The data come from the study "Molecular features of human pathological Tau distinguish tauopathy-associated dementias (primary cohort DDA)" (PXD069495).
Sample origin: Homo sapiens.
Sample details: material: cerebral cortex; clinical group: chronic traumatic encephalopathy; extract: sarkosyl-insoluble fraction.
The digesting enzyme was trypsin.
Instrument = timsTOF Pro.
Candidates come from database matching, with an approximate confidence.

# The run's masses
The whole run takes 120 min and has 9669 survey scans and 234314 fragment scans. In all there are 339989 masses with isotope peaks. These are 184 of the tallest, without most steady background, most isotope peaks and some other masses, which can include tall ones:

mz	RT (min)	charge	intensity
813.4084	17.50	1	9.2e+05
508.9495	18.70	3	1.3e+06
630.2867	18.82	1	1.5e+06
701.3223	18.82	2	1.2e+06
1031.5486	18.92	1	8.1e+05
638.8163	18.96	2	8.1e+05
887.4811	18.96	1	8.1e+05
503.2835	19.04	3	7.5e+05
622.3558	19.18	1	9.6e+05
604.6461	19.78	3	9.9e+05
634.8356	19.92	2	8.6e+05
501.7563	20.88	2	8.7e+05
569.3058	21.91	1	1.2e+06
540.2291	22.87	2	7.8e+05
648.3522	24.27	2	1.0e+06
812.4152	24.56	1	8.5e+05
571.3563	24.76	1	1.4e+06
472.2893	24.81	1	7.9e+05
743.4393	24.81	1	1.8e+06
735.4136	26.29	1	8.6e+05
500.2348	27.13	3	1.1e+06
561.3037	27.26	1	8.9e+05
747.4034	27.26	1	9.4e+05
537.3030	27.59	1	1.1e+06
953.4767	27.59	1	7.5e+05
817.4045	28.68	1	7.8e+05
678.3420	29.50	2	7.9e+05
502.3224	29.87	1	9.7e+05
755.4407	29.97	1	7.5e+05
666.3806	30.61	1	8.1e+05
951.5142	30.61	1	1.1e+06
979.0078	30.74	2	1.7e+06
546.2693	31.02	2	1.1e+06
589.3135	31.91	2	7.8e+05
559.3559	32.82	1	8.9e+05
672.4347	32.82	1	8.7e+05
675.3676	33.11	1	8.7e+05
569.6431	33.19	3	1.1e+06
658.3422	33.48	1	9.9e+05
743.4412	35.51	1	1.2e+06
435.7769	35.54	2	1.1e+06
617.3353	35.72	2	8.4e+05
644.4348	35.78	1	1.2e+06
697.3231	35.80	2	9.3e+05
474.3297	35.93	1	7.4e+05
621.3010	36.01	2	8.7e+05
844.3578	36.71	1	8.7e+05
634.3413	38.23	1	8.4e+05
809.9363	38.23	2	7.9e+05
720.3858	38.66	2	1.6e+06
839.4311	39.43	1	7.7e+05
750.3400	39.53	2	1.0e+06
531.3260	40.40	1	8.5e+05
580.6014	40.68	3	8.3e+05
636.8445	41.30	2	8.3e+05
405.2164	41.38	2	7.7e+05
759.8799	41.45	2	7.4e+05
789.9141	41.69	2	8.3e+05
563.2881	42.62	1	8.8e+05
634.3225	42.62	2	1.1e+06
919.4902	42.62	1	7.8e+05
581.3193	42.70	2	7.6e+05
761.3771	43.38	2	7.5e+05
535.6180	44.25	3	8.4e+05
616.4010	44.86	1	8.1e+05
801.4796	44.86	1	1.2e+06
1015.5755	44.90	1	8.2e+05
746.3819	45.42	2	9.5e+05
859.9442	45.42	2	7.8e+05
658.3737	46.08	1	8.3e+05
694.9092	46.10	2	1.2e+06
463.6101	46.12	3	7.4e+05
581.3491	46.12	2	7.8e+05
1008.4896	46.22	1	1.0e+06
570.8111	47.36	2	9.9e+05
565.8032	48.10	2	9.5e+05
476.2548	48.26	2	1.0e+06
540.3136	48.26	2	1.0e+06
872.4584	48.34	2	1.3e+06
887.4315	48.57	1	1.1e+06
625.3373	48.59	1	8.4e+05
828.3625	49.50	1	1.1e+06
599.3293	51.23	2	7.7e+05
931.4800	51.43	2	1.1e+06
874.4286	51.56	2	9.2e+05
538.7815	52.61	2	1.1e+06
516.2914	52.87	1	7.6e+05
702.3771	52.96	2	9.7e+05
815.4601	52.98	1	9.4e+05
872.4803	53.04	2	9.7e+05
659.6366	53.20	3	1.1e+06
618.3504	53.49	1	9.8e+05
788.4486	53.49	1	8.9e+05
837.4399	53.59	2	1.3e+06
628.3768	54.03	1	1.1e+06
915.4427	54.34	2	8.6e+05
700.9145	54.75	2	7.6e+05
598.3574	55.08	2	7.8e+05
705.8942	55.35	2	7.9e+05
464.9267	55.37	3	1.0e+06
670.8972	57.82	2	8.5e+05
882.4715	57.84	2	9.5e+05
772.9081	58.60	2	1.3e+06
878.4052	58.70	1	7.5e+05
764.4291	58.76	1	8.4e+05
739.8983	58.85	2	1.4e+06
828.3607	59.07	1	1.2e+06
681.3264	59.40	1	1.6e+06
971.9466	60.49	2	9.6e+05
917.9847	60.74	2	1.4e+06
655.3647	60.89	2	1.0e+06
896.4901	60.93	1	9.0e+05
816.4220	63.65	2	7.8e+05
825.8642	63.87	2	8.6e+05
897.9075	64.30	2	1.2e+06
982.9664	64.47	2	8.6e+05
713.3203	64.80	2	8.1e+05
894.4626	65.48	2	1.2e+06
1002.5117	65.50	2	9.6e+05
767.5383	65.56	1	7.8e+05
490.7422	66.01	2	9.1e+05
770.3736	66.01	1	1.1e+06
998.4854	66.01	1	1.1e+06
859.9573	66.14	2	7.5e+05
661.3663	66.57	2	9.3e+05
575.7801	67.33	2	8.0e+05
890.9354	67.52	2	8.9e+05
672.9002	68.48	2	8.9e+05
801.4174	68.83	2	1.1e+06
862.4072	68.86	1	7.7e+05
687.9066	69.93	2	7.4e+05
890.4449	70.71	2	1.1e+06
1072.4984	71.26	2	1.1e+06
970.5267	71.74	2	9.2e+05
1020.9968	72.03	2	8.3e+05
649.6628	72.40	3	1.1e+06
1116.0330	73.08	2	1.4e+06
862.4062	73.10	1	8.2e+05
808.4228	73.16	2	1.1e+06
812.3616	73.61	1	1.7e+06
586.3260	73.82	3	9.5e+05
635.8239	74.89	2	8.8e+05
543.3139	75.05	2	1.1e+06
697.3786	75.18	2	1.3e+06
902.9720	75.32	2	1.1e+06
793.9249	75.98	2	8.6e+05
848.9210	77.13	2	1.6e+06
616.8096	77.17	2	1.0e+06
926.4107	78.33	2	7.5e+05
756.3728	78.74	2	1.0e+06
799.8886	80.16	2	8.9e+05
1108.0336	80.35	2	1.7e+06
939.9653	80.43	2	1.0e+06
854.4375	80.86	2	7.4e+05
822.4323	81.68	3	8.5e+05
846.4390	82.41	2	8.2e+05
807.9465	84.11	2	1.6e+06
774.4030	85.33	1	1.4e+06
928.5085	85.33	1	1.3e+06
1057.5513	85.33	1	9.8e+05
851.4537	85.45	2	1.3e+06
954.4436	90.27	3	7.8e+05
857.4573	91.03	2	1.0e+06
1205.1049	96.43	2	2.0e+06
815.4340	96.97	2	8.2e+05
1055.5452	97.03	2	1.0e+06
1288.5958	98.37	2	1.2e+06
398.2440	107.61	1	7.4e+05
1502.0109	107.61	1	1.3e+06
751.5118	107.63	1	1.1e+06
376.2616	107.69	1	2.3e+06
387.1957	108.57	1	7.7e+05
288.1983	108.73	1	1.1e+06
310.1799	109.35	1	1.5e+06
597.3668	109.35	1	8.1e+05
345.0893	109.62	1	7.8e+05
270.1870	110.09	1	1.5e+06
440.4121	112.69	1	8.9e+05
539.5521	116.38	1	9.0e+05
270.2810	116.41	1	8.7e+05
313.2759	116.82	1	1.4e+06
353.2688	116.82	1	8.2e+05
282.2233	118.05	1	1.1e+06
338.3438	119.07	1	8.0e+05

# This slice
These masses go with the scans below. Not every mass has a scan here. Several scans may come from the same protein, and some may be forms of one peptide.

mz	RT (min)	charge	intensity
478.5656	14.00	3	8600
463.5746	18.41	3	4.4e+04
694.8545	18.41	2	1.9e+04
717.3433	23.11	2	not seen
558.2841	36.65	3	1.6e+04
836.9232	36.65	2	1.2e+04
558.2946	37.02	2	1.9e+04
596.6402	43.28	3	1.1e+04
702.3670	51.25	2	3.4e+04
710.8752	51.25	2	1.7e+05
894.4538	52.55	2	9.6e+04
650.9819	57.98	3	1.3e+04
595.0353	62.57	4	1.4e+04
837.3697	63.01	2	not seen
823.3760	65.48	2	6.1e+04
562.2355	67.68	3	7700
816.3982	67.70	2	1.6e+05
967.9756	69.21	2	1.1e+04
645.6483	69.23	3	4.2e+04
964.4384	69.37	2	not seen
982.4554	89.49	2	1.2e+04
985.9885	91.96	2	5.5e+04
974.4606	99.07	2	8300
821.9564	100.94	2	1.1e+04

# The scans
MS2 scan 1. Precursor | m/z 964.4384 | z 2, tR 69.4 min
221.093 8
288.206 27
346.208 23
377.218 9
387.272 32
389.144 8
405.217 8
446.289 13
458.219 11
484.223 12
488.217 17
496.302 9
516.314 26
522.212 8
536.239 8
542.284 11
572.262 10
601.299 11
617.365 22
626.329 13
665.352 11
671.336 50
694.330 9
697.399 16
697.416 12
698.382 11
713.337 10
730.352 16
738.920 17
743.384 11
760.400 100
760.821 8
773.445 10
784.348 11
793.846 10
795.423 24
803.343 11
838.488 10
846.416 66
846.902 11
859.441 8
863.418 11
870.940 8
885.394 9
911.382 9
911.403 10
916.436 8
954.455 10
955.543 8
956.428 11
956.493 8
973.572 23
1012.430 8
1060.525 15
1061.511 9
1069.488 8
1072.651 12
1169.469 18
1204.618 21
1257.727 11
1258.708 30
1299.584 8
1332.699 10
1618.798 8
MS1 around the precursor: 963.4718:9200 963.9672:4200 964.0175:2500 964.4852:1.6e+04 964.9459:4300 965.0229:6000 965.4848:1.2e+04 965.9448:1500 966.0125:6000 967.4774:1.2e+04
Marked peaks: y2+ +LR = 288.206, y3+ +V = 387.272, y4+ +E = 516.314, y6+ +PM[Oxidation] = 760.400, y7+ +C[Trioxidation] = 911.403, y8+ +T = 1012.430, y10+ +TW = 1299.584, y14++ = 885.394, b4+ = 405.217, b7+ +HST = 730.352, b8+ +W = 916.436, y6-NH3+ = 743.384, y13-NH3++ = 803.343, a4+ = 377.218
Sequence: GTFVHSTWTC[Trioxidation]PM[Oxidation]EVLR
Confidence: fair, 65%
Also possible: GTFVHSTWTC[Trioxidation]P[Oxidation]MEVLR [speculative, 20%]
The doubt is over which residue is modified.
From: Guanine deaminase (GDA, Q9Y2T3)

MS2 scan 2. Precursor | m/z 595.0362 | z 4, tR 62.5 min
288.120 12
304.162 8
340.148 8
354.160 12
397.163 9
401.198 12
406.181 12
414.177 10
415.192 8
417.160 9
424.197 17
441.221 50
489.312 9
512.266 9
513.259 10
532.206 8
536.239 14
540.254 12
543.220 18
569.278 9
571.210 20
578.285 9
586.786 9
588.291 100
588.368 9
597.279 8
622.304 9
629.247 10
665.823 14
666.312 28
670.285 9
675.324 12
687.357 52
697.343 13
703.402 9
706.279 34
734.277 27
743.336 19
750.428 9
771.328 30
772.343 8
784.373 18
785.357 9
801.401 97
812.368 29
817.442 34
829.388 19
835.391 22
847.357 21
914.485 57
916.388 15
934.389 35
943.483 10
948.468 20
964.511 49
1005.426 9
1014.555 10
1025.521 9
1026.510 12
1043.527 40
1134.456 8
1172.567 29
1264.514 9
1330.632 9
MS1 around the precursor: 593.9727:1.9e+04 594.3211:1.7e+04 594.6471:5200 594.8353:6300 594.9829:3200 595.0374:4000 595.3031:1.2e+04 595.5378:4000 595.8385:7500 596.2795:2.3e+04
Marked peaks: y2+ +ER = 304.162, y3+ +H = 441.221, y4+ +F = 588.291, y5+ +V = 687.357, y6+ +N = 801.401, y6++ = 401.198, y7+ +L = 914.485, y8+ +E = 1043.527, y9+ +E = 1172.567, y9++ = 586.786, y10++ +A = 622.304, y11+ +S = 1330.632, y11++ = 665.823, b5+ = 540.254, b6+ +G = 597.279, b7+ +C[Propionamide] = 771.328, b8+ +Y = 934.389, y3-NH3+ = 424.197, y6-NH3+ = 784.373, y8-H2O+ = 1025.521, y8-NH3+ = 1026.510, y8-H2O++ = 513.259, y9-NH3++ = 578.285, b8-H2O+ = 916.388, a5+ = 512.266, a7+ = 743.336, int(SAE) = 288.120, int(MAHG) = 397.163, int(FHE) = 414.177, int(SAEE) = 417.160
Sequence: TVMAHGC[Propionamide]YLSAEELNVFHER
Confidence: firm, 99%
From: Guanine deaminase (GDA, Q9Y2T3)
Likely also present: LLFNDVQTLK, charge 2, m/z 595.85; its peaks: y5+ = 588.368, y6+ = 703.402, y7+ = 817.442, y8+ = 964.511

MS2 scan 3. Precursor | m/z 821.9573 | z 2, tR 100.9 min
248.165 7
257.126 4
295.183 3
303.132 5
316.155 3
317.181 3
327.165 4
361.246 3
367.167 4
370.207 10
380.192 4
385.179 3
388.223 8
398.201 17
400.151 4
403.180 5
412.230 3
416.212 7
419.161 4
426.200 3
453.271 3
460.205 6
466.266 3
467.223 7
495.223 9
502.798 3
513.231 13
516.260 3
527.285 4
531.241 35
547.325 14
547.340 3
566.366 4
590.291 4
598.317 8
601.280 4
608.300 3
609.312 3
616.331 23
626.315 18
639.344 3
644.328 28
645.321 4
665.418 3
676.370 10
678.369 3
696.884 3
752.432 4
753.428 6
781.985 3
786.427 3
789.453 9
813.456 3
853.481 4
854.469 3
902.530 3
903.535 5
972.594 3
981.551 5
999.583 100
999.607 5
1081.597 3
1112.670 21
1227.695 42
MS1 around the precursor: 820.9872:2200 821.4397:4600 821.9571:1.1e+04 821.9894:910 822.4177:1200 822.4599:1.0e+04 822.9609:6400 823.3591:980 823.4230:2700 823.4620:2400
Marked peaks: y2+ +TK = 248.165, y3+ +L = 361.246, y4+ +W = 547.325, y5+ +E = 676.370, y6+ +L = 789.453, y7+ +L = 902.530, y8+ +P = 999.583, y9+ +L = 1112.670, y10+ +D = 1227.695, y14++ = 786.427, b4+ = 303.132, b5+ +I = 416.212, b6+ +D = 531.241, b7+ +L = 644.328, b9+ +PL = 854.469, b5-H2O+ = 398.201, b6-H2O+ = 513.231, b7-H2O+ = 626.315, a5+ = 388.223, a7+ = 616.331, precursor-NH3++ = 813.456, int(PLLE) = 453.271, int(PLLEWL) = 752.432
Sequence: AGSSIDLPLLEWLTK
Confidence: firm, 99%
From: Guanine deaminase (GDA, Q9Y2T3)

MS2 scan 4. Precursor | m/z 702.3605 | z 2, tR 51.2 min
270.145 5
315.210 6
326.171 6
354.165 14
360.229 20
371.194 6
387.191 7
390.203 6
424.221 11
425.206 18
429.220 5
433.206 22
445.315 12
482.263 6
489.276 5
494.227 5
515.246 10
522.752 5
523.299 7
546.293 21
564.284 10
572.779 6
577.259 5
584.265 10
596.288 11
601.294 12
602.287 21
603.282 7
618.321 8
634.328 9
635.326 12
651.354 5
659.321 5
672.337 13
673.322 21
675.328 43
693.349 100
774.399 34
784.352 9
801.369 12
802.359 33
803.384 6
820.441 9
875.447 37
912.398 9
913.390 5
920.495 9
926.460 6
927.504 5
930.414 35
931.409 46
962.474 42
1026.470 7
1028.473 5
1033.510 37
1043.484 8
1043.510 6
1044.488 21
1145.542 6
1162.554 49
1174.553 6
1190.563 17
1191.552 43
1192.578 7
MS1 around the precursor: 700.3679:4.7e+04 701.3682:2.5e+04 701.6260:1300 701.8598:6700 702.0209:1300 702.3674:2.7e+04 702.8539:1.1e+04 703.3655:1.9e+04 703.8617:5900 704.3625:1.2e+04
Marked peaks: y3+ +Q[Ammonia-loss]EK = 387.191, y4+ +Q = 515.246, y5+ +S = 602.287, y6+ +A = 673.322, y7+ +E = 802.359, y8+ +E = 931.409, y9+ +L = 1044.488, y9++ = 522.752, y10+ +F = 1191.552, y10++ = 596.288, b3+ +IVF = 360.229, y5-H2O+ = 584.265, y7-H2O+ = 784.352, y8-H2O+ = 913.390, y9-H2O+ = 1026.470, y10-NH3+ = 1174.553, precursor-H2O++ = 693.349, int(FLE) = 390.203, int(VFLE) = 489.276
Sequence: IVFLEEASQQ[Ammonia-loss]EK
Confidence: tentative, 40%
Also possible: IVFLEEASQ[Ammonia-loss]QEK [speculative, 30%]
The doubt is over which residue is modified.
From: Guanine deaminase (GDA, Q9Y2T3), if the peptide is right

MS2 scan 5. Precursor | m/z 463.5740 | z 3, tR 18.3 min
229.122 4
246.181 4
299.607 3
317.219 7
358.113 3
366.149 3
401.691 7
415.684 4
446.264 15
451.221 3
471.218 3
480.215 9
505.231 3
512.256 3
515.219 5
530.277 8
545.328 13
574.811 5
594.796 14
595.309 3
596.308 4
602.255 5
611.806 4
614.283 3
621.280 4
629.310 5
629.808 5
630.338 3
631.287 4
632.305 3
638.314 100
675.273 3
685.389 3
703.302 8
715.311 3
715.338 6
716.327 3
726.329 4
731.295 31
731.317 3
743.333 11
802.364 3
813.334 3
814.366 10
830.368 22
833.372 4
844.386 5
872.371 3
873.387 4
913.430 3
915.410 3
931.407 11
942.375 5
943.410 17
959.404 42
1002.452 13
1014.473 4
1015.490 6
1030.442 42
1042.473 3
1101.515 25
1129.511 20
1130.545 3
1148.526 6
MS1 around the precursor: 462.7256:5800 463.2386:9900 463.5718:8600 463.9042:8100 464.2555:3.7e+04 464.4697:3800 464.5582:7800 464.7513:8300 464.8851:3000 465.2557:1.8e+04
Marked peaks: y2+ +VK = 246.181, y3+ +A = 317.219, y4+ +E = 446.264, y5+ +V = 545.328, y9++ = 530.277, y10++ +E = 594.796, y11++ +S = 638.314, b6+ = 715.338, b7+ +E = 844.386, y11-H2O++ = 629.310, y11-NH3++ = 629.808, int(ENRD) = 515.219
Sequence: ISENRDEVEAVK
Confidence: firm, 99%
From: Guanine deaminase (GDA, Q9Y2T3)

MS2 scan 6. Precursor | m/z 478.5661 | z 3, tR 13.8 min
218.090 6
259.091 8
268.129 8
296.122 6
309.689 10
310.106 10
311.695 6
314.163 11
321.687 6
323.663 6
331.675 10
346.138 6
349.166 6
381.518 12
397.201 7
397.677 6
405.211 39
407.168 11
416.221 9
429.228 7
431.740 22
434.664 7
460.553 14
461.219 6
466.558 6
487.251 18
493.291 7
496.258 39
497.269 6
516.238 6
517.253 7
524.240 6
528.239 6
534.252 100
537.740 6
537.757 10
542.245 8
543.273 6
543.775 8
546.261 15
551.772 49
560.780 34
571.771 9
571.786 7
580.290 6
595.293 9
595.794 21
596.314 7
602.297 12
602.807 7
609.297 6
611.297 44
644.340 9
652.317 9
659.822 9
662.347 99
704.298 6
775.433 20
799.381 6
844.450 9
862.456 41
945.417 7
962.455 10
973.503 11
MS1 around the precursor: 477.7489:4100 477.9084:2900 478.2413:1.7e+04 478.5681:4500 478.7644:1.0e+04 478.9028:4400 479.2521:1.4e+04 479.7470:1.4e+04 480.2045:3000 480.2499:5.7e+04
Marked peaks: no assignments
Sequence: no confident match

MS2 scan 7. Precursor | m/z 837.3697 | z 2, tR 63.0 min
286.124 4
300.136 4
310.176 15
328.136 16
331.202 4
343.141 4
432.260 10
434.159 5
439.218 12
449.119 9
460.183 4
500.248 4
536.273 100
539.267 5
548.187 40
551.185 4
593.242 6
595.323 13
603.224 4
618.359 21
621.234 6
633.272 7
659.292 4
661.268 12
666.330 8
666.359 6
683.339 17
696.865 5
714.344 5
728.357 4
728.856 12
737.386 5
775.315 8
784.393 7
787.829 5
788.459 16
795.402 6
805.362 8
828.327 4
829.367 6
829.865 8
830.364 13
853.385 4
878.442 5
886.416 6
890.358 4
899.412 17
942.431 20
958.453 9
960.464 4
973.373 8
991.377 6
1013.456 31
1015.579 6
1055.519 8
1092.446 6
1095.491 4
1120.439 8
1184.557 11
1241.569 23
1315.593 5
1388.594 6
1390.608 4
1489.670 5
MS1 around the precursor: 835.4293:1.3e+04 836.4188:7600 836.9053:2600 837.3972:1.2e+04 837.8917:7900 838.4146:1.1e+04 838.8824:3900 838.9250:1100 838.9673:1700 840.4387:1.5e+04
Marked peaks: y2+ +YK = 310.176, y3+ +E = 439.218, y4+ +P = 536.273, y5+ +F = 683.339, y6+ +T = 784.393, y7+ +D = 899.412, y8+ +N = 1013.456, y10+ +DL = 1241.569, b4+ = 548.187, b5+ +L = 661.268, b6+ +N = 775.315, b8+ +DT = 991.377, b8-H2O+ = 973.373, b9-H2O+ = 1120.439, a5+ = 633.272
Sequence: [Formyl]-VC[Propionamide]MDLNDTFPEYK
Confidence: fair, 75%
From: Guanine deaminase (GDA, Q9Y2T3), if the peptide is right

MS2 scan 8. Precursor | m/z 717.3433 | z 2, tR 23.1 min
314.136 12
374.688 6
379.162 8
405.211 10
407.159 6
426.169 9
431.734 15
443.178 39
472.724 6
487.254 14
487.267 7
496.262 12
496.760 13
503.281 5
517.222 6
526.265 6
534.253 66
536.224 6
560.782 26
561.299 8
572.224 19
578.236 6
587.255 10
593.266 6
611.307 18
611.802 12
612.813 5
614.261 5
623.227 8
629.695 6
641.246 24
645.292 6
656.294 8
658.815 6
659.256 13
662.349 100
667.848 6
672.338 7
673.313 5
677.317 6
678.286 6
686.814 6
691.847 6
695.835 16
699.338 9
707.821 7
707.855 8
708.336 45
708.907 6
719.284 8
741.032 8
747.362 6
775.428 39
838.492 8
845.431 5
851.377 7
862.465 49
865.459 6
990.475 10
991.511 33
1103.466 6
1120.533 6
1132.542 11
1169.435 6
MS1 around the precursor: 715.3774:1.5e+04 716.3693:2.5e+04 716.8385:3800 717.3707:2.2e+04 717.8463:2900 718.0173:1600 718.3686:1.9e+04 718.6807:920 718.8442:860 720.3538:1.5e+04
Marked peaks: y3+ +TER = 405.211, y4+ +E = 534.253, y5+ +K = 662.349, y6+ +I = 775.428, y7+ +S = 862.465, y7++ = 431.734, y8+ +E = 991.511, y8++ = 496.262, y9++ +E = 560.782, y10++ +T = 611.307, b3+ +[Glu->pyro-Glu]-ETT = 314.136, b4+ +E = 443.178, b5+ +E = 572.224, b6+ +S = 659.256, y4-NH3+ = 517.222, y7-NH3+ = 845.431, y8-H2O++ = 487.254, b6-H2O+ = 641.246, precursor-H2O++ = 708.336, y8++ iso1 = 496.760
Sequence: [Glu->pyro-Glu]-ETTEESIKETER
Confidence: fair, 75%
From: Guanine deaminase (GDA, Q9Y2T3), if the peptide is right

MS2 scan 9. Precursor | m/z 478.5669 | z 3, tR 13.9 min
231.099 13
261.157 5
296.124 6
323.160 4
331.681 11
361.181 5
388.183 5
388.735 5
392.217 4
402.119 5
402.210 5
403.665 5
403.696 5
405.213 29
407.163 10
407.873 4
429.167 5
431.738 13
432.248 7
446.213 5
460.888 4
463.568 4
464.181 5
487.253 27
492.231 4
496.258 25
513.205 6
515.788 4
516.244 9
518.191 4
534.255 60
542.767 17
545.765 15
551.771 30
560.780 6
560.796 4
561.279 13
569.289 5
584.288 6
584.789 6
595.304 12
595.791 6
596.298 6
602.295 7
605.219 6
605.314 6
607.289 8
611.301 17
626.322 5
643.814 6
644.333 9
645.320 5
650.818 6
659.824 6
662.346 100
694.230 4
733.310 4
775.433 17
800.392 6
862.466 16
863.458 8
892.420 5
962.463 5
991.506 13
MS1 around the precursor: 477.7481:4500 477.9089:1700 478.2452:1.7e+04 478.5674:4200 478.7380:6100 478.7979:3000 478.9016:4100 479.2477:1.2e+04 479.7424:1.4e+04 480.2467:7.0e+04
Marked peaks: y3+ +TER = 405.213, y4+ +E = 534.255, y5+ +K = 662.346, y5++ = 331.681, y6+ +I = 775.433, y7+ +S = 862.466, y7++ = 431.738, y8+ +E = 991.506, y8++ = 496.258, y9++ +E = 560.780, y10++ +T[Dehydrated] = 602.295, b2+ +ET = 231.099, y3-NH3+ = 388.183, y4-H2O+ = 516.244, y5-H2O+ = 644.333, y5-NH3+ = 645.320, y5-NH3++ = 323.160, y8-H2O++ = 487.253, y9-H2O++ = 551.771, y11-H2O++ = 643.814, b3-H2O+ = 296.124
Sequence: ETT[Dehydrated]EESIKETER
Confidence: tentative, 45%
Also possible: ET[Dehydrated]TEESIKETER [speculative, 25%]; E[Dehydrated]TTEESIKETER [speculative, 15%]
The doubt is over which residue is modified.
From: Guanine deaminase (GDA, Q9Y2T3)

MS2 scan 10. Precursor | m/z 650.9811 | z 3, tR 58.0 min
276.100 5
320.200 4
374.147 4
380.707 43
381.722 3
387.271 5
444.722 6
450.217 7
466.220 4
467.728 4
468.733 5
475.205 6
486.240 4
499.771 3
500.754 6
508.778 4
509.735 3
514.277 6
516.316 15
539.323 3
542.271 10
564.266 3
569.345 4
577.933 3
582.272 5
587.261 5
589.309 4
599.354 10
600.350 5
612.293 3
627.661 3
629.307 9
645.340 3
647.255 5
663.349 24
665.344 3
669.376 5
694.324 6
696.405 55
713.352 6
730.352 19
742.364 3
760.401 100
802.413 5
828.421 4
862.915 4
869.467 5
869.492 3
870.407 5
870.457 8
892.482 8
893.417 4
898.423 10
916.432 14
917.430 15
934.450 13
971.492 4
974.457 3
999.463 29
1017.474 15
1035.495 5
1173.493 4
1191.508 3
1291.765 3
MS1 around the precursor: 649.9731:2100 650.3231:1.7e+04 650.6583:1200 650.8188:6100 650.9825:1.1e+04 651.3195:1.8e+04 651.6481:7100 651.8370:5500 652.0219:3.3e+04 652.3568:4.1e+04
Marked peaks: y3+ +VLR = 387.271, y4+ +E = 516.316, y5+ +M[Oxidation] = 663.349, y6+ +P = 760.401, y6++ = 380.707, y7+ +C[Propionamide] = 934.450, y7++ = 467.728, y8+ +T = 1035.495, b5+ = 542.271, b6+ +S = 629.307, b7+ +T = 730.352, b8+ +W = 916.432, b9+ +T = 1017.474, y5-CH4SO+ = 599.354, y5-H2O+ = 645.340, y6-CH4SO+ = 696.405, y7-NH3+ = 917.430, y8-CH4SO+ = 971.492, y8-NH3++ = 509.735, b8-H2O+ = 898.423, b9-H2O+ = 999.463, b10-H2O++ = 587.261, a5+ = 514.277, int(TC[Propionamide]) = 276.100
Sequence: GTFVHSTWTC[Propionamide]PM[Oxidation]EVLR
Confidence: firm, 99%
From: Guanine deaminase (GDA, Q9Y2T3)

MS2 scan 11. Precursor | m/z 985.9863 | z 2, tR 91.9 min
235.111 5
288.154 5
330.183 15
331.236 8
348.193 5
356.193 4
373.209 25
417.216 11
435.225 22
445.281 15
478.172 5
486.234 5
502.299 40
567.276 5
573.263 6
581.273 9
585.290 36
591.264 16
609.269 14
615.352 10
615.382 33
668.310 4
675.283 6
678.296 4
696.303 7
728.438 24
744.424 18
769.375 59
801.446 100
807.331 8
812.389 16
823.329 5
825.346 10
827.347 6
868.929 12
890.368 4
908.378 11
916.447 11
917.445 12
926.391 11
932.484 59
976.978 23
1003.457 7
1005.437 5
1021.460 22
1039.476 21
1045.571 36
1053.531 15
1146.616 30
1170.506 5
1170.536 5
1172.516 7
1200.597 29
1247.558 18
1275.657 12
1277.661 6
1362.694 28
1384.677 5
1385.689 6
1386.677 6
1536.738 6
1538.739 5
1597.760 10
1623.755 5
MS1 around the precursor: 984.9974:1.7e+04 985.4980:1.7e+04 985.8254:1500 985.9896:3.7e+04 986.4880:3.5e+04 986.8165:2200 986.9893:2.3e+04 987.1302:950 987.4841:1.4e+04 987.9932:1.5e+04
Marked peaks: y3+ +IAK = 331.236, y4+ +N = 445.281, y5+ +G = 502.299, y6+ +L = 615.382, y7+ +E = 744.424, y8+ +G = 801.446, y9+ +M = 932.484, y10+ +L = 1045.571, y11+ +T = 1146.616, y12+ +E = 1275.657, y13+ +S = 1362.694, y14+ +C[Propionamide] = 1536.738, y15+ +S = 1623.755, y15++ = 812.389, y16++ +L = 868.929, b2+ +FS = 235.111, b3+ +L = 348.193, b4+ +S = 435.225, b5+ +C[Propionamide] = 609.269, b6+ +S = 696.303, b7+ +E = 825.346, b8+ +T = 926.391, b9+ +L = 1039.476, b10+ +M = 1170.506, b3-H2O+ = 330.183, b4-H2O+ = 417.216, b5-H2O+ = 591.264, b6-H2O+ = 678.296, b7-H2O+ = 807.331, b8-H2O+ = 908.378, b9-H2O+ = 1021.460, a5+ = 581.273, a6+ = 668.310, precursor-H2O++ = 976.978, int(SLS) = 288.154, int(GNIA) = 356.193
Sequence: FSLSC[Propionamide]SETLMGELGNIAK
Confidence: firm, 99%
From: Guanine deaminase (GDA, Q9Y2T3)

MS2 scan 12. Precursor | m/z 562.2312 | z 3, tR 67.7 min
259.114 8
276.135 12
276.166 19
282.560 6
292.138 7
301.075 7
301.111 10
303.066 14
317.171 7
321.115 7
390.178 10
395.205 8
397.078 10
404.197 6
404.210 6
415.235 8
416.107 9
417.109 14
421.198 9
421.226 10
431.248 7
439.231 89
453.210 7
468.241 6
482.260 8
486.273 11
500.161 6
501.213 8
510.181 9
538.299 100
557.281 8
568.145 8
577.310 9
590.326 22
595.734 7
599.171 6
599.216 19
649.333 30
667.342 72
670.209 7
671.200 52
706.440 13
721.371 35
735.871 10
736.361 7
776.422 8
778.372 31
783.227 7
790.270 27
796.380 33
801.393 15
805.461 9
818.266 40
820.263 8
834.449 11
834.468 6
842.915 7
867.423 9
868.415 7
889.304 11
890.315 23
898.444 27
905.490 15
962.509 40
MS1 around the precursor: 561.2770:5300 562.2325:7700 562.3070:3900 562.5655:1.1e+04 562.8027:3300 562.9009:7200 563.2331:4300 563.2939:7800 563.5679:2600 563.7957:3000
Marked peaks: y2+ +TR = 276.166, y3+ +Y = 439.231, y4+ +V = 538.299, y5+ +E = 667.342, y6+ +E = 796.380, y7+ +A = 867.423, b2+ +FQ = 276.135, b3+ +N = 390.178, b5+ +ID[Cation:Fe] = 671.200, b6+ +F = 818.266, b7+ +A = 889.304, y3-H2O+ = 421.226, y5-H2O+ = 649.333, y6-H2O+ = 778.372, a6+ = 790.270
Sequence: FQNIDFAEEVYTR, carrying an iron(III) ion in place of three protons (+52.911 Da) at an undetermined site
Confidence: good, 90%
From: Guanine deaminase (GDA, Q9Y2T3)

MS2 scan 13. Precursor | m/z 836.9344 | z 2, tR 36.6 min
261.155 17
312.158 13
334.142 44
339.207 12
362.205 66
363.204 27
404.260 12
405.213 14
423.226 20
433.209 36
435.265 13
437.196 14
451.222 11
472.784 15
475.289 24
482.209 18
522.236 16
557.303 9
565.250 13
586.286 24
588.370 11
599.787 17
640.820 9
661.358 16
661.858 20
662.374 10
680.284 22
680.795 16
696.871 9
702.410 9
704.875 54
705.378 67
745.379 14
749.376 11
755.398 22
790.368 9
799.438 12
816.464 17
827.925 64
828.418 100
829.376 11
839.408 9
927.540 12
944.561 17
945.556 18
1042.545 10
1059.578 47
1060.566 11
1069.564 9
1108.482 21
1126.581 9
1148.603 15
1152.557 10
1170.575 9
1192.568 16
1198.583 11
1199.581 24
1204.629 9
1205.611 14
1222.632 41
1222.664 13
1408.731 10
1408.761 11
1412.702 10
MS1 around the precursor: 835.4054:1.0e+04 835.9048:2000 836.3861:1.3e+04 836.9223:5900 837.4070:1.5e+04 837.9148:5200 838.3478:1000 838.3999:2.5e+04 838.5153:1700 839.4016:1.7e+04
Marked peaks: y2+ +NK = 261.155, y3+ +T = 362.205, y4+ +L = 475.289, y5+ +L = 588.370, y6+ +N = 702.410, y7+ +N = 816.464, y8+ +K = 944.561, y8++ = 472.784, y9+ +D = 1059.578, y10+ +Y = 1222.632, y11++ +V = 661.358, y12+ +S = 1408.731, y12++ = 704.875, y13++ +T = 755.398, b4+ = 451.222, b10+ = 1198.583, b10++ = 599.787, b12+ +LT = 1412.702, y7-NH3+ = 799.438, y8-NH3+ = 927.540, y9-NH3+ = 1042.545, y10-H2O+ = 1204.629, y10-NH3+ = 1205.611, b3-H2O+ = 334.142, b4-H2O+ = 433.209, b7-H2O+ = 839.408, a4+ = 423.226, a10+ = 1170.575, precursor-H2O++ = 827.925, precursor-NH3++ = 828.418, y11++ iso1 = 661.858, y12++ iso1 = 705.378
Sequence: YTSVYDKNNLLTNK
Confidence: firm, 99%
From: Guanine deaminase (GDA, Q9Y2T3)

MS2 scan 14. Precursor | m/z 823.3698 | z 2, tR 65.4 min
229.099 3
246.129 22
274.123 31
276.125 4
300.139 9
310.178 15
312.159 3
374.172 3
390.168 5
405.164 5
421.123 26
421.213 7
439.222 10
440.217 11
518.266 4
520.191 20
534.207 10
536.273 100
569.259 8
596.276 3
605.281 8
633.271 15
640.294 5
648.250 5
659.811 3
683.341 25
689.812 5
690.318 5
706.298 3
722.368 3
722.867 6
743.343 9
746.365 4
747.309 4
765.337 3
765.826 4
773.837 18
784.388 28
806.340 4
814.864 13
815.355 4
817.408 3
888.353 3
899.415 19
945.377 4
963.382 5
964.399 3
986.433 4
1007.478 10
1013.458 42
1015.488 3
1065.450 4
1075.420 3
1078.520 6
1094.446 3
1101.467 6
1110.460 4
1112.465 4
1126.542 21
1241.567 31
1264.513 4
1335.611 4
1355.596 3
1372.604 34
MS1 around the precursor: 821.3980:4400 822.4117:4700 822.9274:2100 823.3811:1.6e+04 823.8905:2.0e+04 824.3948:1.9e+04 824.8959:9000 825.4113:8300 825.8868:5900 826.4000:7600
Marked peaks: y2+ +YK = 310.178, y3+ +E = 439.222, y4+ +P = 536.273, y5+ +F = 683.341, y6+ +T = 784.388, y7+ +D = 899.415, y8+ +N = 1013.458, y9+ +L = 1126.542, y10+ +D = 1241.567, y11+ +M = 1372.604, y12++ +C[Propionamide] = 773.837, b2+ +VC[Propionamide] = 274.123, b3+ +M = 405.164, b4+ +D = 520.191, b5+ +L = 633.271, b6+ +N = 747.309, b8+ +DT = 963.382, b9+ +F = 1110.460, y3-H2O+ = 421.213, y4-H2O+ = 518.266, y11-NH3+ = 1355.596, b8-H2O+ = 945.377, a2+ = 246.129, a5+ = 605.281, int(FPE) = 374.172, int(PEY) = 390.168, int(C[Propionamide]MD) = 421.123, int(C[Propionamide]MDL) = 534.207
Sequence: VC[Propionamide]MDLNDTFPEYK
Confidence: firm, 99%
From: Guanine deaminase (GDA, Q9Y2T3)

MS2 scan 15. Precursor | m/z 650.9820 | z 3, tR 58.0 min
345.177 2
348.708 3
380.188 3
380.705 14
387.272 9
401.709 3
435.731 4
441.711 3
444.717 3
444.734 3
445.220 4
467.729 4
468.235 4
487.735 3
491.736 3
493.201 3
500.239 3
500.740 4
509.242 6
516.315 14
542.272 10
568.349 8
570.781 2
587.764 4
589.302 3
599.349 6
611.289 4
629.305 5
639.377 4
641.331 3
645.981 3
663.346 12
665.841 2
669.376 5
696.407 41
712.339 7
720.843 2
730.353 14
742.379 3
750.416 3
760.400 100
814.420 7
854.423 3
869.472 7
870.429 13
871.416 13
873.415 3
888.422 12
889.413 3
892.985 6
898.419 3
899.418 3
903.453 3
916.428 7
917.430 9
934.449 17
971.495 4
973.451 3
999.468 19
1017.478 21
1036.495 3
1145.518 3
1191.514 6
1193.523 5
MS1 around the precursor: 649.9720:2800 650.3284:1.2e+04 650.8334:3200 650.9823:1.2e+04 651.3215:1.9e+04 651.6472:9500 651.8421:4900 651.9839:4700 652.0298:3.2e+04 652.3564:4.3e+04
The same precursor as scan 10 and at about the same time. Shared peaks include scan 10's b9+, y3+, y4+, y5+, y6+, y6++, y7+ and y7++.
Marked peaks: y3+ +VLR = 387.272, y4+ +E = 516.315, y5+ +M[Oxidation] = 663.346, y6+ +P = 760.400, y6++ = 380.705, y7+ +C[Propionamide] = 934.449, y7++ = 467.729, y9++ +WT = 611.289, b5+ = 542.272, b6+ +S = 629.305, b7+ +T = 730.353, b8+ +W = 916.428, b9+ +T = 1017.478, b9++ = 509.242, b10+ +C[Propionamide] = 1191.514, y5-CH4SO+ = 599.349, y6-CH4SO+ = 696.407, y6-CH4SO++ = 348.708, y7-NH3+ = 917.430, y7-CH4SO++ = 435.731, y8-CH4SO+ = 971.495, y14-NH3++ = 888.422, b7-H2O+ = 712.339, b8-H2O+ = 898.419, b9-H2O+ = 999.468, b9-H2O++ = 500.239, y7++ iso1 = 468.235
Sequence: GTFVHSTWTC[Propionamide]PM[Oxidation]EVLR
Confidence: firm, 99%
From: Guanine deaminase (GDA, Q9Y2T3)

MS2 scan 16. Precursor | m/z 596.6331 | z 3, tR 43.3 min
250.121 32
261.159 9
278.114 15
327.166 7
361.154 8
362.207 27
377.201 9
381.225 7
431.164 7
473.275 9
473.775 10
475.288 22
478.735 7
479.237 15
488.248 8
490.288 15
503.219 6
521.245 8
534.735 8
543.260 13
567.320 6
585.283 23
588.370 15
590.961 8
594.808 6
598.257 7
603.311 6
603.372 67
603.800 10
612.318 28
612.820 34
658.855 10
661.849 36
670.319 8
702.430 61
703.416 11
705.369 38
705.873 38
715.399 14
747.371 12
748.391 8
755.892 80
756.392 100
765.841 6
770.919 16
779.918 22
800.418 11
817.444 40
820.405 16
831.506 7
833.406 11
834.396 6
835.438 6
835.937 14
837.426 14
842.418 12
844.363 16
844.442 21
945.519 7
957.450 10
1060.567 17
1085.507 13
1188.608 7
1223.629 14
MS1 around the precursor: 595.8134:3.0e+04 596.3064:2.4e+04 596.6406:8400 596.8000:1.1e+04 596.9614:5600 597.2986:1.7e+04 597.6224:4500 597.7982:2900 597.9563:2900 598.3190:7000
Compared with scan 13, the neutral mass is about 115.02 Da heavier. Recurring here: that scan's y2+, y3+, y4+ and y5+. Moved by the same mass: that scan's y6+ to 817.444 (y7+ here).
Marked peaks: y2+ +NK = 261.159, y3+ +T = 362.207, y4+ +L = 475.288, y5+ +L = 588.370, y7+ +NN[Deamidated] = 817.444, y8++ +K = 473.275, y9+ +D = 1060.567, y10+ +Y = 1223.629, y10++ = 612.318, y11++ +V = 661.849, y12++ +S = 705.369, y13++ +T = 755.892, y14++ +Y = 837.426, b2+ +NY = 278.114, y7-NH3+ = 800.418, y10-H2O++ = 603.311, y10-NH3++ = 603.800, b3-H2O+ = 361.154, b9-NH3++ = 534.735, a2+ = 250.121, precursor-NH3+++ = 590.961, y8++ iso1 = 473.775, y10++ iso1 = 612.820, y12++ iso1 = 705.873, y13++ iso1 = 756.392
Sequence: NYTSVYDKNN[Deamidated]LLTNK
Confidence: fair, 70%
Also possible: NYTSVYDKN[Deamidated]NLLTNK [speculative, 30%]
The doubt is over which residue is modified.
From: Guanine deaminase (GDA, Q9Y2T3)

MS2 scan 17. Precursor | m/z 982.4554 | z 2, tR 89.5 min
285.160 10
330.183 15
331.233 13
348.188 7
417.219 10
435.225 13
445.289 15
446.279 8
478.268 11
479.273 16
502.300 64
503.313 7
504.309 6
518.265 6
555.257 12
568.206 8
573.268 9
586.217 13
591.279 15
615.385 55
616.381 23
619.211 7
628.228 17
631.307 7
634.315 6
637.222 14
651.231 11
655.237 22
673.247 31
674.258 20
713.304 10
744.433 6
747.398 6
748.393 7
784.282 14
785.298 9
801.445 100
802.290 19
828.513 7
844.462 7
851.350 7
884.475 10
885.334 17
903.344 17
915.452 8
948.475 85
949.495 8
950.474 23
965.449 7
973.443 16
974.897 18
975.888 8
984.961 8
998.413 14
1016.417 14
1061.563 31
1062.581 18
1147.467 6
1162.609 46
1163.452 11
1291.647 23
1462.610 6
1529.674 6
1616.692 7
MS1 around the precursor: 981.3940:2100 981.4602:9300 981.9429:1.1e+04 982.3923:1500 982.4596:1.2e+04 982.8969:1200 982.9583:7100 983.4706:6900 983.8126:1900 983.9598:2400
Against scan 11, this peptide measures about 7.06 Da lighter. Recurring here: scan 11's b3+, b4+, y3+, y5+, y6+, y7+ and y8+. Moved by the same mass: scan 11's b10+ to 1163.452, y14+ to 1529.674, y15+ to 1616.692.
Marked peaks: y3+ +IAK = 331.233, y5+ +GN = 502.300, y6+ +L = 615.385, y7+ +E = 744.433, y8+ +G = 801.445, y9+ +M[Oxidation] = 948.475, y10+ +L = 1061.563, y11+ +T = 1162.609, y12+ +E = 1291.647, y14+ +C[Trioxidation]S = 1529.674, y15+ +S = 1616.692, b3+ +FSL = 348.188, b4+ +S = 435.225, b5+ +C[Trioxidation] = 586.217, b6+ +S = 673.247, b7+ +E = 802.290, b8+ +T = 903.344, b9+ +L = 1016.417, b10+ +M[Oxidation] = 1163.452, b13+ +GEL = 1462.610, y9-CH4SO+ = 884.475, b3-H2O+ = 330.183, b4-H2O+ = 417.219, b5-H2O+ = 568.206, b6-H2O+ = 655.237, b7-H2O+ = 784.282, b8-H2O+ = 885.334, b9-H2O+ = 998.413, precursor-H2O++ = 973.443
Sequence: FSLSC[Trioxidation]SETLM[Oxidation]GELGNIAK
Confidence: good, 90%
From: Guanine deaminase (GDA, Q9Y2T3)

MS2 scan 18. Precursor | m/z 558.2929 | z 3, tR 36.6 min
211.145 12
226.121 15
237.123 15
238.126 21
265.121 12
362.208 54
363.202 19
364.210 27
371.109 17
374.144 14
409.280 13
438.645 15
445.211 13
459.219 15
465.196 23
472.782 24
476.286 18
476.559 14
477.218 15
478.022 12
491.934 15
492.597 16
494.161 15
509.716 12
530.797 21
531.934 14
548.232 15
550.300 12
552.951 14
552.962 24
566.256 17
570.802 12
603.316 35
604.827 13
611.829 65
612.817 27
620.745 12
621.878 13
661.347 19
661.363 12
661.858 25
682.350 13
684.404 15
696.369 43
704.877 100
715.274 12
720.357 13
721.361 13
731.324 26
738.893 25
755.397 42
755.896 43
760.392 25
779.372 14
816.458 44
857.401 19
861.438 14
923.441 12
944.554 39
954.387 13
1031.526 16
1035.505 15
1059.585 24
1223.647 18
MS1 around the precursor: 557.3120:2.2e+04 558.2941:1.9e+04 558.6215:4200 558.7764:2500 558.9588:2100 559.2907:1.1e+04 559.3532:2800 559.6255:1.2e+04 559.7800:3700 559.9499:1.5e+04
Same neutral mass as scan 13, in a different charge state and at about the same time. Shared peaks include that scan's y3+, y7+, y8+, y8++, y9+, y11++, y12++ and y13++.
Marked peaks: y3+ +TNK = 362.208, y7+ = 816.458, y8+ +K = 944.554, y8++ = 472.782, y9+ +D = 1059.585, y10++ +Y = 611.829, y11++ +V = 661.363, y12++ +S = 704.877, y13++ +T = 755.397, b2+ +YT = 265.121, b7+ = 857.401, y6-H2O+ = 684.404, y10-NH3++ = 603.316, y12-NH3++ = 696.369, b8-H2O++ = 477.218, a2+ = 237.123, int(SVYD) = 465.196, y13++ iso1 = 755.896
Sequence: YTSVYDKNNLLTNK
Confidence: firm, 99%
From: Guanine deaminase (GDA, Q9Y2T3)

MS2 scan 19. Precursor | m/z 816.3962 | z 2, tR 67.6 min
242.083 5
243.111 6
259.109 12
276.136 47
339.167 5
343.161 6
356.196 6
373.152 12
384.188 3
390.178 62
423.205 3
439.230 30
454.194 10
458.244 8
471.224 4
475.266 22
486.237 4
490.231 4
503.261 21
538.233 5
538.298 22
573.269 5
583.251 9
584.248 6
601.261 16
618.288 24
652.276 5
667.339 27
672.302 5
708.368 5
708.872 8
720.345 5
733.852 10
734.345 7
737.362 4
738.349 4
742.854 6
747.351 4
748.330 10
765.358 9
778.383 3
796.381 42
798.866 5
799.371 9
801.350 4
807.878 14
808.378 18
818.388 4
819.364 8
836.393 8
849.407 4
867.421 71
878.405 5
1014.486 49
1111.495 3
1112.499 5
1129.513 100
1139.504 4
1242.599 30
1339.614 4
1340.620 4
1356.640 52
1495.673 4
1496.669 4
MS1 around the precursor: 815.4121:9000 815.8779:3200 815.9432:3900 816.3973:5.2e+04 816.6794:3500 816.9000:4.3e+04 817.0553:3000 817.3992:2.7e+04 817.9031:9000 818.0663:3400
Compared with scan 12, the neutral mass is about 52.89 Da lighter. Shared peaks include that scan's b2+, b3+, y3+, y4+, y5+, y6+ and y7+. Moved by the same mass: that scan's b6+ to 765.358, b7+ to 836.393.
Marked peaks: y3+ +YTR = 439.230, y4+ +V = 538.298, y5+ +E = 667.339, y6+ +E = 796.381, y7+ +A = 867.421, y8+ +F = 1014.486, y9+ +D = 1129.513, y10+ +I = 1242.599, y11+ +N = 1356.640, y12++ +Q = 742.854, b2+ +FQ = 276.136, b3+ +N = 390.178, b4+ +I = 503.261, b5+ +D = 618.288, b6+ +F = 765.358, b7+ +A = 836.393, y7-H2O+ = 849.407, y9-H2O+ = 1111.495, y9-NH3+ = 1112.499, y11-NH3+ = 1339.614, y12-H2O++ = 733.852, y12-NH3++ = 734.345, b2-NH3+ = 259.109, b3-NH3+ = 373.152, b4-NH3+ = 486.237, b5-NH3+ = 601.261, b6-H2O+ = 747.351, b6-NH3+ = 748.330, b7-H2O+ = 818.388, b7-NH3+ = 819.364, a4+ = 475.266, a6+ = 737.362, precursor-NH3++ = 807.878, int(NID) = 343.161, int(QNI) = 356.196, int(NIDF) = 490.231, precursor-NH3++ iso1 = 808.378, y11-NH3+ iso1 = 1340.620
Sequence: FQNIDFAEEVYTR
Confidence: firm, 99%
From: Guanine deaminase (GDA, Q9Y2T3)

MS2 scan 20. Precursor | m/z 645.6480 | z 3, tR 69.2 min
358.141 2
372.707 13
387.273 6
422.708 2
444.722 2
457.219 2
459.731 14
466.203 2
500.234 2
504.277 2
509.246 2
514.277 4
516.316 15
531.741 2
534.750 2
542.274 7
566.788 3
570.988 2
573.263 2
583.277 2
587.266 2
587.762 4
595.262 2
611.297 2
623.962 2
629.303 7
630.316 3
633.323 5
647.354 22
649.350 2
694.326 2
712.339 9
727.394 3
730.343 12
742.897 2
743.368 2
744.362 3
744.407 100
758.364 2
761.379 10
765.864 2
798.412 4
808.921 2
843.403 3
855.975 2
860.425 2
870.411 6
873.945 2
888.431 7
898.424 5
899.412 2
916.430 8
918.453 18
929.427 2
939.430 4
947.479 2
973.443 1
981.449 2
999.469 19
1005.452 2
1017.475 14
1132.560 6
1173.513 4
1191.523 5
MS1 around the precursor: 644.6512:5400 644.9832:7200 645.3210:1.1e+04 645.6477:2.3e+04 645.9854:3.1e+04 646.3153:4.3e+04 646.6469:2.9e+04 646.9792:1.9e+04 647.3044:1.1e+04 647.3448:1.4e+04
Compared with scan 10, this peptide measures about 16.00 Da lighter. The peaks in common include scan 10's b5+, b6+, b8+, b9+, y3+ and y4+. Moved by the same mass, divided by the ion's charge: that scan's y5+ to 647.354, y6+ to 744.407, y6++ to 372.707, y7+ to 918.453, y7++ to 459.731.
Marked peaks: y3+ +VLR = 387.273, y4+ +E = 516.316, y5+ +M = 647.354, y6+ +P = 744.407, y6++ = 372.707, y7+ +C[Propionamide] = 918.453, y7++ = 459.731, y12++ = 765.864, b5+ = 542.274, b6+ +S = 629.303, b8+ +TW = 916.430, b9+ +T = 1017.475, b9++ = 509.246, b10+ +C[Propionamide] = 1191.523, b6-H2O+ = 611.297, b7-H2O+ = 712.339, b8-H2O+ = 898.424, b9-H2O+ = 999.469, b9-H2O++ = 500.234, b10-H2O+ = 1173.513, b10-H2O++ = 587.266, a5+ = 514.277, a8+ = 888.431, int(PME) = 358.141
Sequence: GTFVHSTWTC[Propionamide]PMEVLR
Confidence: firm, 99%
From: Guanine deaminase (GDA, Q9Y2T3)

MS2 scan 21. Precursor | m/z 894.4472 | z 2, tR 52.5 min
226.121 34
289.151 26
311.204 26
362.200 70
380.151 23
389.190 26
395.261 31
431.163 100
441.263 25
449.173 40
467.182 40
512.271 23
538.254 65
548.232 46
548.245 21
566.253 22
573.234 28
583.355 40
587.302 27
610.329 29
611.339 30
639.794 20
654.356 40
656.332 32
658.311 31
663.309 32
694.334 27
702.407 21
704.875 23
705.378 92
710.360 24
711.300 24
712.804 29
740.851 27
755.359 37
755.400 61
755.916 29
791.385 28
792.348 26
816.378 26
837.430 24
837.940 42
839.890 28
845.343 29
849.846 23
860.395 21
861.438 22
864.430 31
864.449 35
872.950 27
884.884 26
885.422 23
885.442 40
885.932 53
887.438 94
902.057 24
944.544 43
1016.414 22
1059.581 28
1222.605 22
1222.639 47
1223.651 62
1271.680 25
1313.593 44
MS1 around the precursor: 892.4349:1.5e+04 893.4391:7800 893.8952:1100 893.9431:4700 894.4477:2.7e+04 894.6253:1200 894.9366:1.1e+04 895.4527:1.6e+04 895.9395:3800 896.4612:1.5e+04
Against scan 18, this peptide measures about 115.02 Da heavier. Recurring here: scan 18's y3+, y8+, y9+, y12++ and y13++. Shifted by that mass: that scan's b2+ to 380.151 (b3+ here).
Marked peaks: y3+ +TNK = 362.200, y6+ +NLL = 702.407, y8+ +KN = 944.544, y9+ +D = 1059.581, y10+ +Y = 1222.639, y12++ +SV = 704.875, y13++ +T = 755.400, b3+ +N[Deamidated]YT = 380.151, b4+ +S = 467.182, b5+ +V = 566.253, b11+ = 1313.593, b4-H2O+ = 449.173, b5-H2O+ = 548.232, b6-H2O+ = 711.300, b13-H2O++ = 755.359, a5+ = 538.254, precursor-H2O++ = 885.442, precursor-NH3++ = 885.932, y10+ iso1 = 1223.651
Sequence: N[Deamidated]YTSVYDKNNLLTNK
Confidence: firm, 98%
From: Guanine deaminase (GDA, Q9Y2T3)

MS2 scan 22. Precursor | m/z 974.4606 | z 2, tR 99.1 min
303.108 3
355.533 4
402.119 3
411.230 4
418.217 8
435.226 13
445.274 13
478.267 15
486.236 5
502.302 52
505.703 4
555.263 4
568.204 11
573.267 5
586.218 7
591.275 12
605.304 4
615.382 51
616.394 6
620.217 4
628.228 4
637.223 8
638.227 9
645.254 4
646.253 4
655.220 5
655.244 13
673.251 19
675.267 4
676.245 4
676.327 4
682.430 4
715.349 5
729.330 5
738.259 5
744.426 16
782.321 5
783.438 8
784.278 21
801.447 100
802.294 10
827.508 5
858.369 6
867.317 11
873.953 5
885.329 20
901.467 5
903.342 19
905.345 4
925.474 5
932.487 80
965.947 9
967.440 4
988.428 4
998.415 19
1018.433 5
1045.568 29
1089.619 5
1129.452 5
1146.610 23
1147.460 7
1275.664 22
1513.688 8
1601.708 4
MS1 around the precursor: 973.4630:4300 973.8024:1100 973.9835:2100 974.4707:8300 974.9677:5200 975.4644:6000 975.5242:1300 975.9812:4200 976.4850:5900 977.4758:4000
Against scan 17, the neutral mass is about 15.99 Da lighter. Shared peaks include that scan's b5+, b6+, b7+, b8+, y5+, y6+, y7+ and y8+. Moved by the same mass: scan 17's b10+ to 1147.460, y9+ to 932.487, y10+ to 1045.568, y11+ to 1146.610, y12+ to 1275.664.
Marked peaks: y4+ = 445.274, y5+ +G = 502.302, y6+ +L = 615.382, y7+ +E = 744.426, y8+ +G = 801.447, y9+ +M = 932.487, y10+ +L = 1045.568, y11+ +T = 1146.610, y12+ +E = 1275.664, y14+ +C[Trioxidation]S = 1513.688, b4+ = 435.226, b5+ +C[Trioxidation] = 586.218, b6+ +S = 673.251, b7+ +E = 802.294, b8+ +T = 903.342, b10+ +LM = 1147.460, y8-H2O+ = 783.438, b5-H2O+ = 568.204, b6-H2O+ = 655.244, b7-H2O+ = 784.278, b8-H2O+ = 885.329, b9-H2O+ = 998.415, b10-H2O+ = 1129.452, a6+ = 645.254, precursor-NH3++ = 965.947
Sequence: FSLSC[Trioxidation]SETLMGELGNIAK
Confidence: good, 90%
From: Guanine deaminase (GDA, Q9Y2T3)

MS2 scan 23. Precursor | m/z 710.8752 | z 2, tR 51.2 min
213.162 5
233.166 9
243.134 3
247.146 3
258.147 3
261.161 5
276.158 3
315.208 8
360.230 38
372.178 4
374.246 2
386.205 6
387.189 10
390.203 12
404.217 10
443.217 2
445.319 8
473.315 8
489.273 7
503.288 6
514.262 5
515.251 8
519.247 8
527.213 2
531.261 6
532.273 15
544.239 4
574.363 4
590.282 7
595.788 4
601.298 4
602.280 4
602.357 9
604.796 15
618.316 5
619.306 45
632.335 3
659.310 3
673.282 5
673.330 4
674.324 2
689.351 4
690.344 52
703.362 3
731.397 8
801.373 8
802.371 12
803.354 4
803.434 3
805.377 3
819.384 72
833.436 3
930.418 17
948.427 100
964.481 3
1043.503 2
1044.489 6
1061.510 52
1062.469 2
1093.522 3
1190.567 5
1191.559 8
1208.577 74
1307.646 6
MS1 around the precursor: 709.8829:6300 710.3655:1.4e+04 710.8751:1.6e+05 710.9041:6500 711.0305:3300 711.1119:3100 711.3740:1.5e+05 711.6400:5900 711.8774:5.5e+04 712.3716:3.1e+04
Marked peaks: y2+ +EK = 276.158, y3+ +Q = 404.217, y4+ +Q = 532.273, y5+ +S = 619.306, y6+ +A = 690.344, y7+ +E = 819.384, y8+ +E = 948.427, y9+ +L = 1061.510, y9++ = 531.261, y10+ +F = 1208.577, y10++ = 604.796, y11+ +V = 1307.646, b2+ +IV = 213.162, b3+ +F = 360.230, b4+ +L = 473.315, b5+ +E = 602.357, b6+ +E = 731.397, y2-H2O+ = 258.147, y3-H2O+ = 386.205, y3-NH3+ = 387.189, y4-H2O+ = 514.262, y4-NH3+ = 515.251, y5-H2O+ = 601.298, y5-NH3+ = 602.280, y7-H2O+ = 801.373, y7-NH3+ = 802.371, y8-H2O+ = 930.418, y9-H2O+ = 1043.503, y9-NH3+ = 1044.489, y10-H2O+ = 1190.567, y10-NH3+ = 1191.559, y10-H2O++ = 595.788, a4+ = 445.319, a5+ = 574.363, int(FL-CO) = 233.166, int(LE) = 243.134, int(VF) = 247.146, int(FL) = 261.161, int(LEE) = 372.178, int(FLE) = 390.203, int(LEEA) = 443.217, int(VFLE) = 489.273, int(FLEE) = 519.247
Sequence: IVFLEEASQQEK
Confidence: firm, 99%
From: Guanine deaminase (GDA, Q9Y2T3)

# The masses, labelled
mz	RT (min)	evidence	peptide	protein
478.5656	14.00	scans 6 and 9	ETT[Dehydrated]EESIKETER (site uncertain)	GDA
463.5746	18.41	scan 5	ISENRDEVEAVK	GDA
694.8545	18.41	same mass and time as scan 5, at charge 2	ISENRDEVEAVK	GDA
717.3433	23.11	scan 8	[Glu->pyro-Glu]-ETTEESIKETER (uncertain)	GDA, if the peptide is right
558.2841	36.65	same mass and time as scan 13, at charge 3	YTSVYDKNNLLTNK	GDA
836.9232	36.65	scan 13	YTSVYDKNNLLTNK	GDA
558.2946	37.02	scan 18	YTSVYDKNNLLTNK	GDA
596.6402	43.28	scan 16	NYTSVYDKNN[Deamidated]LLTNK (site uncertain)	GDA
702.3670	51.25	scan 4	IVFLEEASQQ[Ammonia-loss]EK (only a guess)	GDA, if the peptide is right
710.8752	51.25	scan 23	IVFLEEASQQEK	GDA
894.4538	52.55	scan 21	N[Deamidated]YTSVYDKNNLLTNK	GDA
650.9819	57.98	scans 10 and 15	GTFVHSTWTC[Propionamide]PM[Oxidation]EVLR	GDA
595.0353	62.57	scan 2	TVMAHGC[Propionamide]YLSAEELNVFHER	GDA
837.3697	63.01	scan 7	[Formyl]-VC[Propionamide]MDLNDTFPEYK (uncertain)	GDA, if the peptide is right
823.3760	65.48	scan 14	VC[Propionamide]MDLNDTFPEYK	GDA
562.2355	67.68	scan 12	FQNIDFAEEVYTR plus an iron(III) ion in place of three protons (+52.911 Da), site not determined	GDA
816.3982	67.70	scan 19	FQNIDFAEEVYTR	GDA
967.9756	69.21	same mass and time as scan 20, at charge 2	GTFVHSTWTC[Propionamide]PMEVLR	GDA
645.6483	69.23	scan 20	GTFVHSTWTC[Propionamide]PMEVLR	GDA
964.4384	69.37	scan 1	GTFVHSTWTC[Trioxidation]PM[Oxidation]EVLR (site uncertain)	GDA
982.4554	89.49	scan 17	FSLSC[Trioxidation]SETLM[Oxidation]GELGNIAK	GDA
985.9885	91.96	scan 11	FSLSC[Propionamide]SETLMGELGNIAK	GDA
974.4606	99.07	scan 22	FSLSC[Trioxidation]SETLMGELGNIAK	GDA
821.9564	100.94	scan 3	AGSSIDLPLLEWLTK	GDA

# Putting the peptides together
- Scans 1, 2, 3, 5, 9, 10, 11, 12, 13, 14, 15, 16, 17, 18, 19, 20, 21, 22 and 23: 11 peptides of Guanine deaminase (GDA, Q9Y2T3). These scans cover residues 15-30, 42-53, 91-105, 114-126, 169-193, 214-231, 241-252 and 260-294 of its 454 residues. Scans 4, 7 and 8 may belong here too.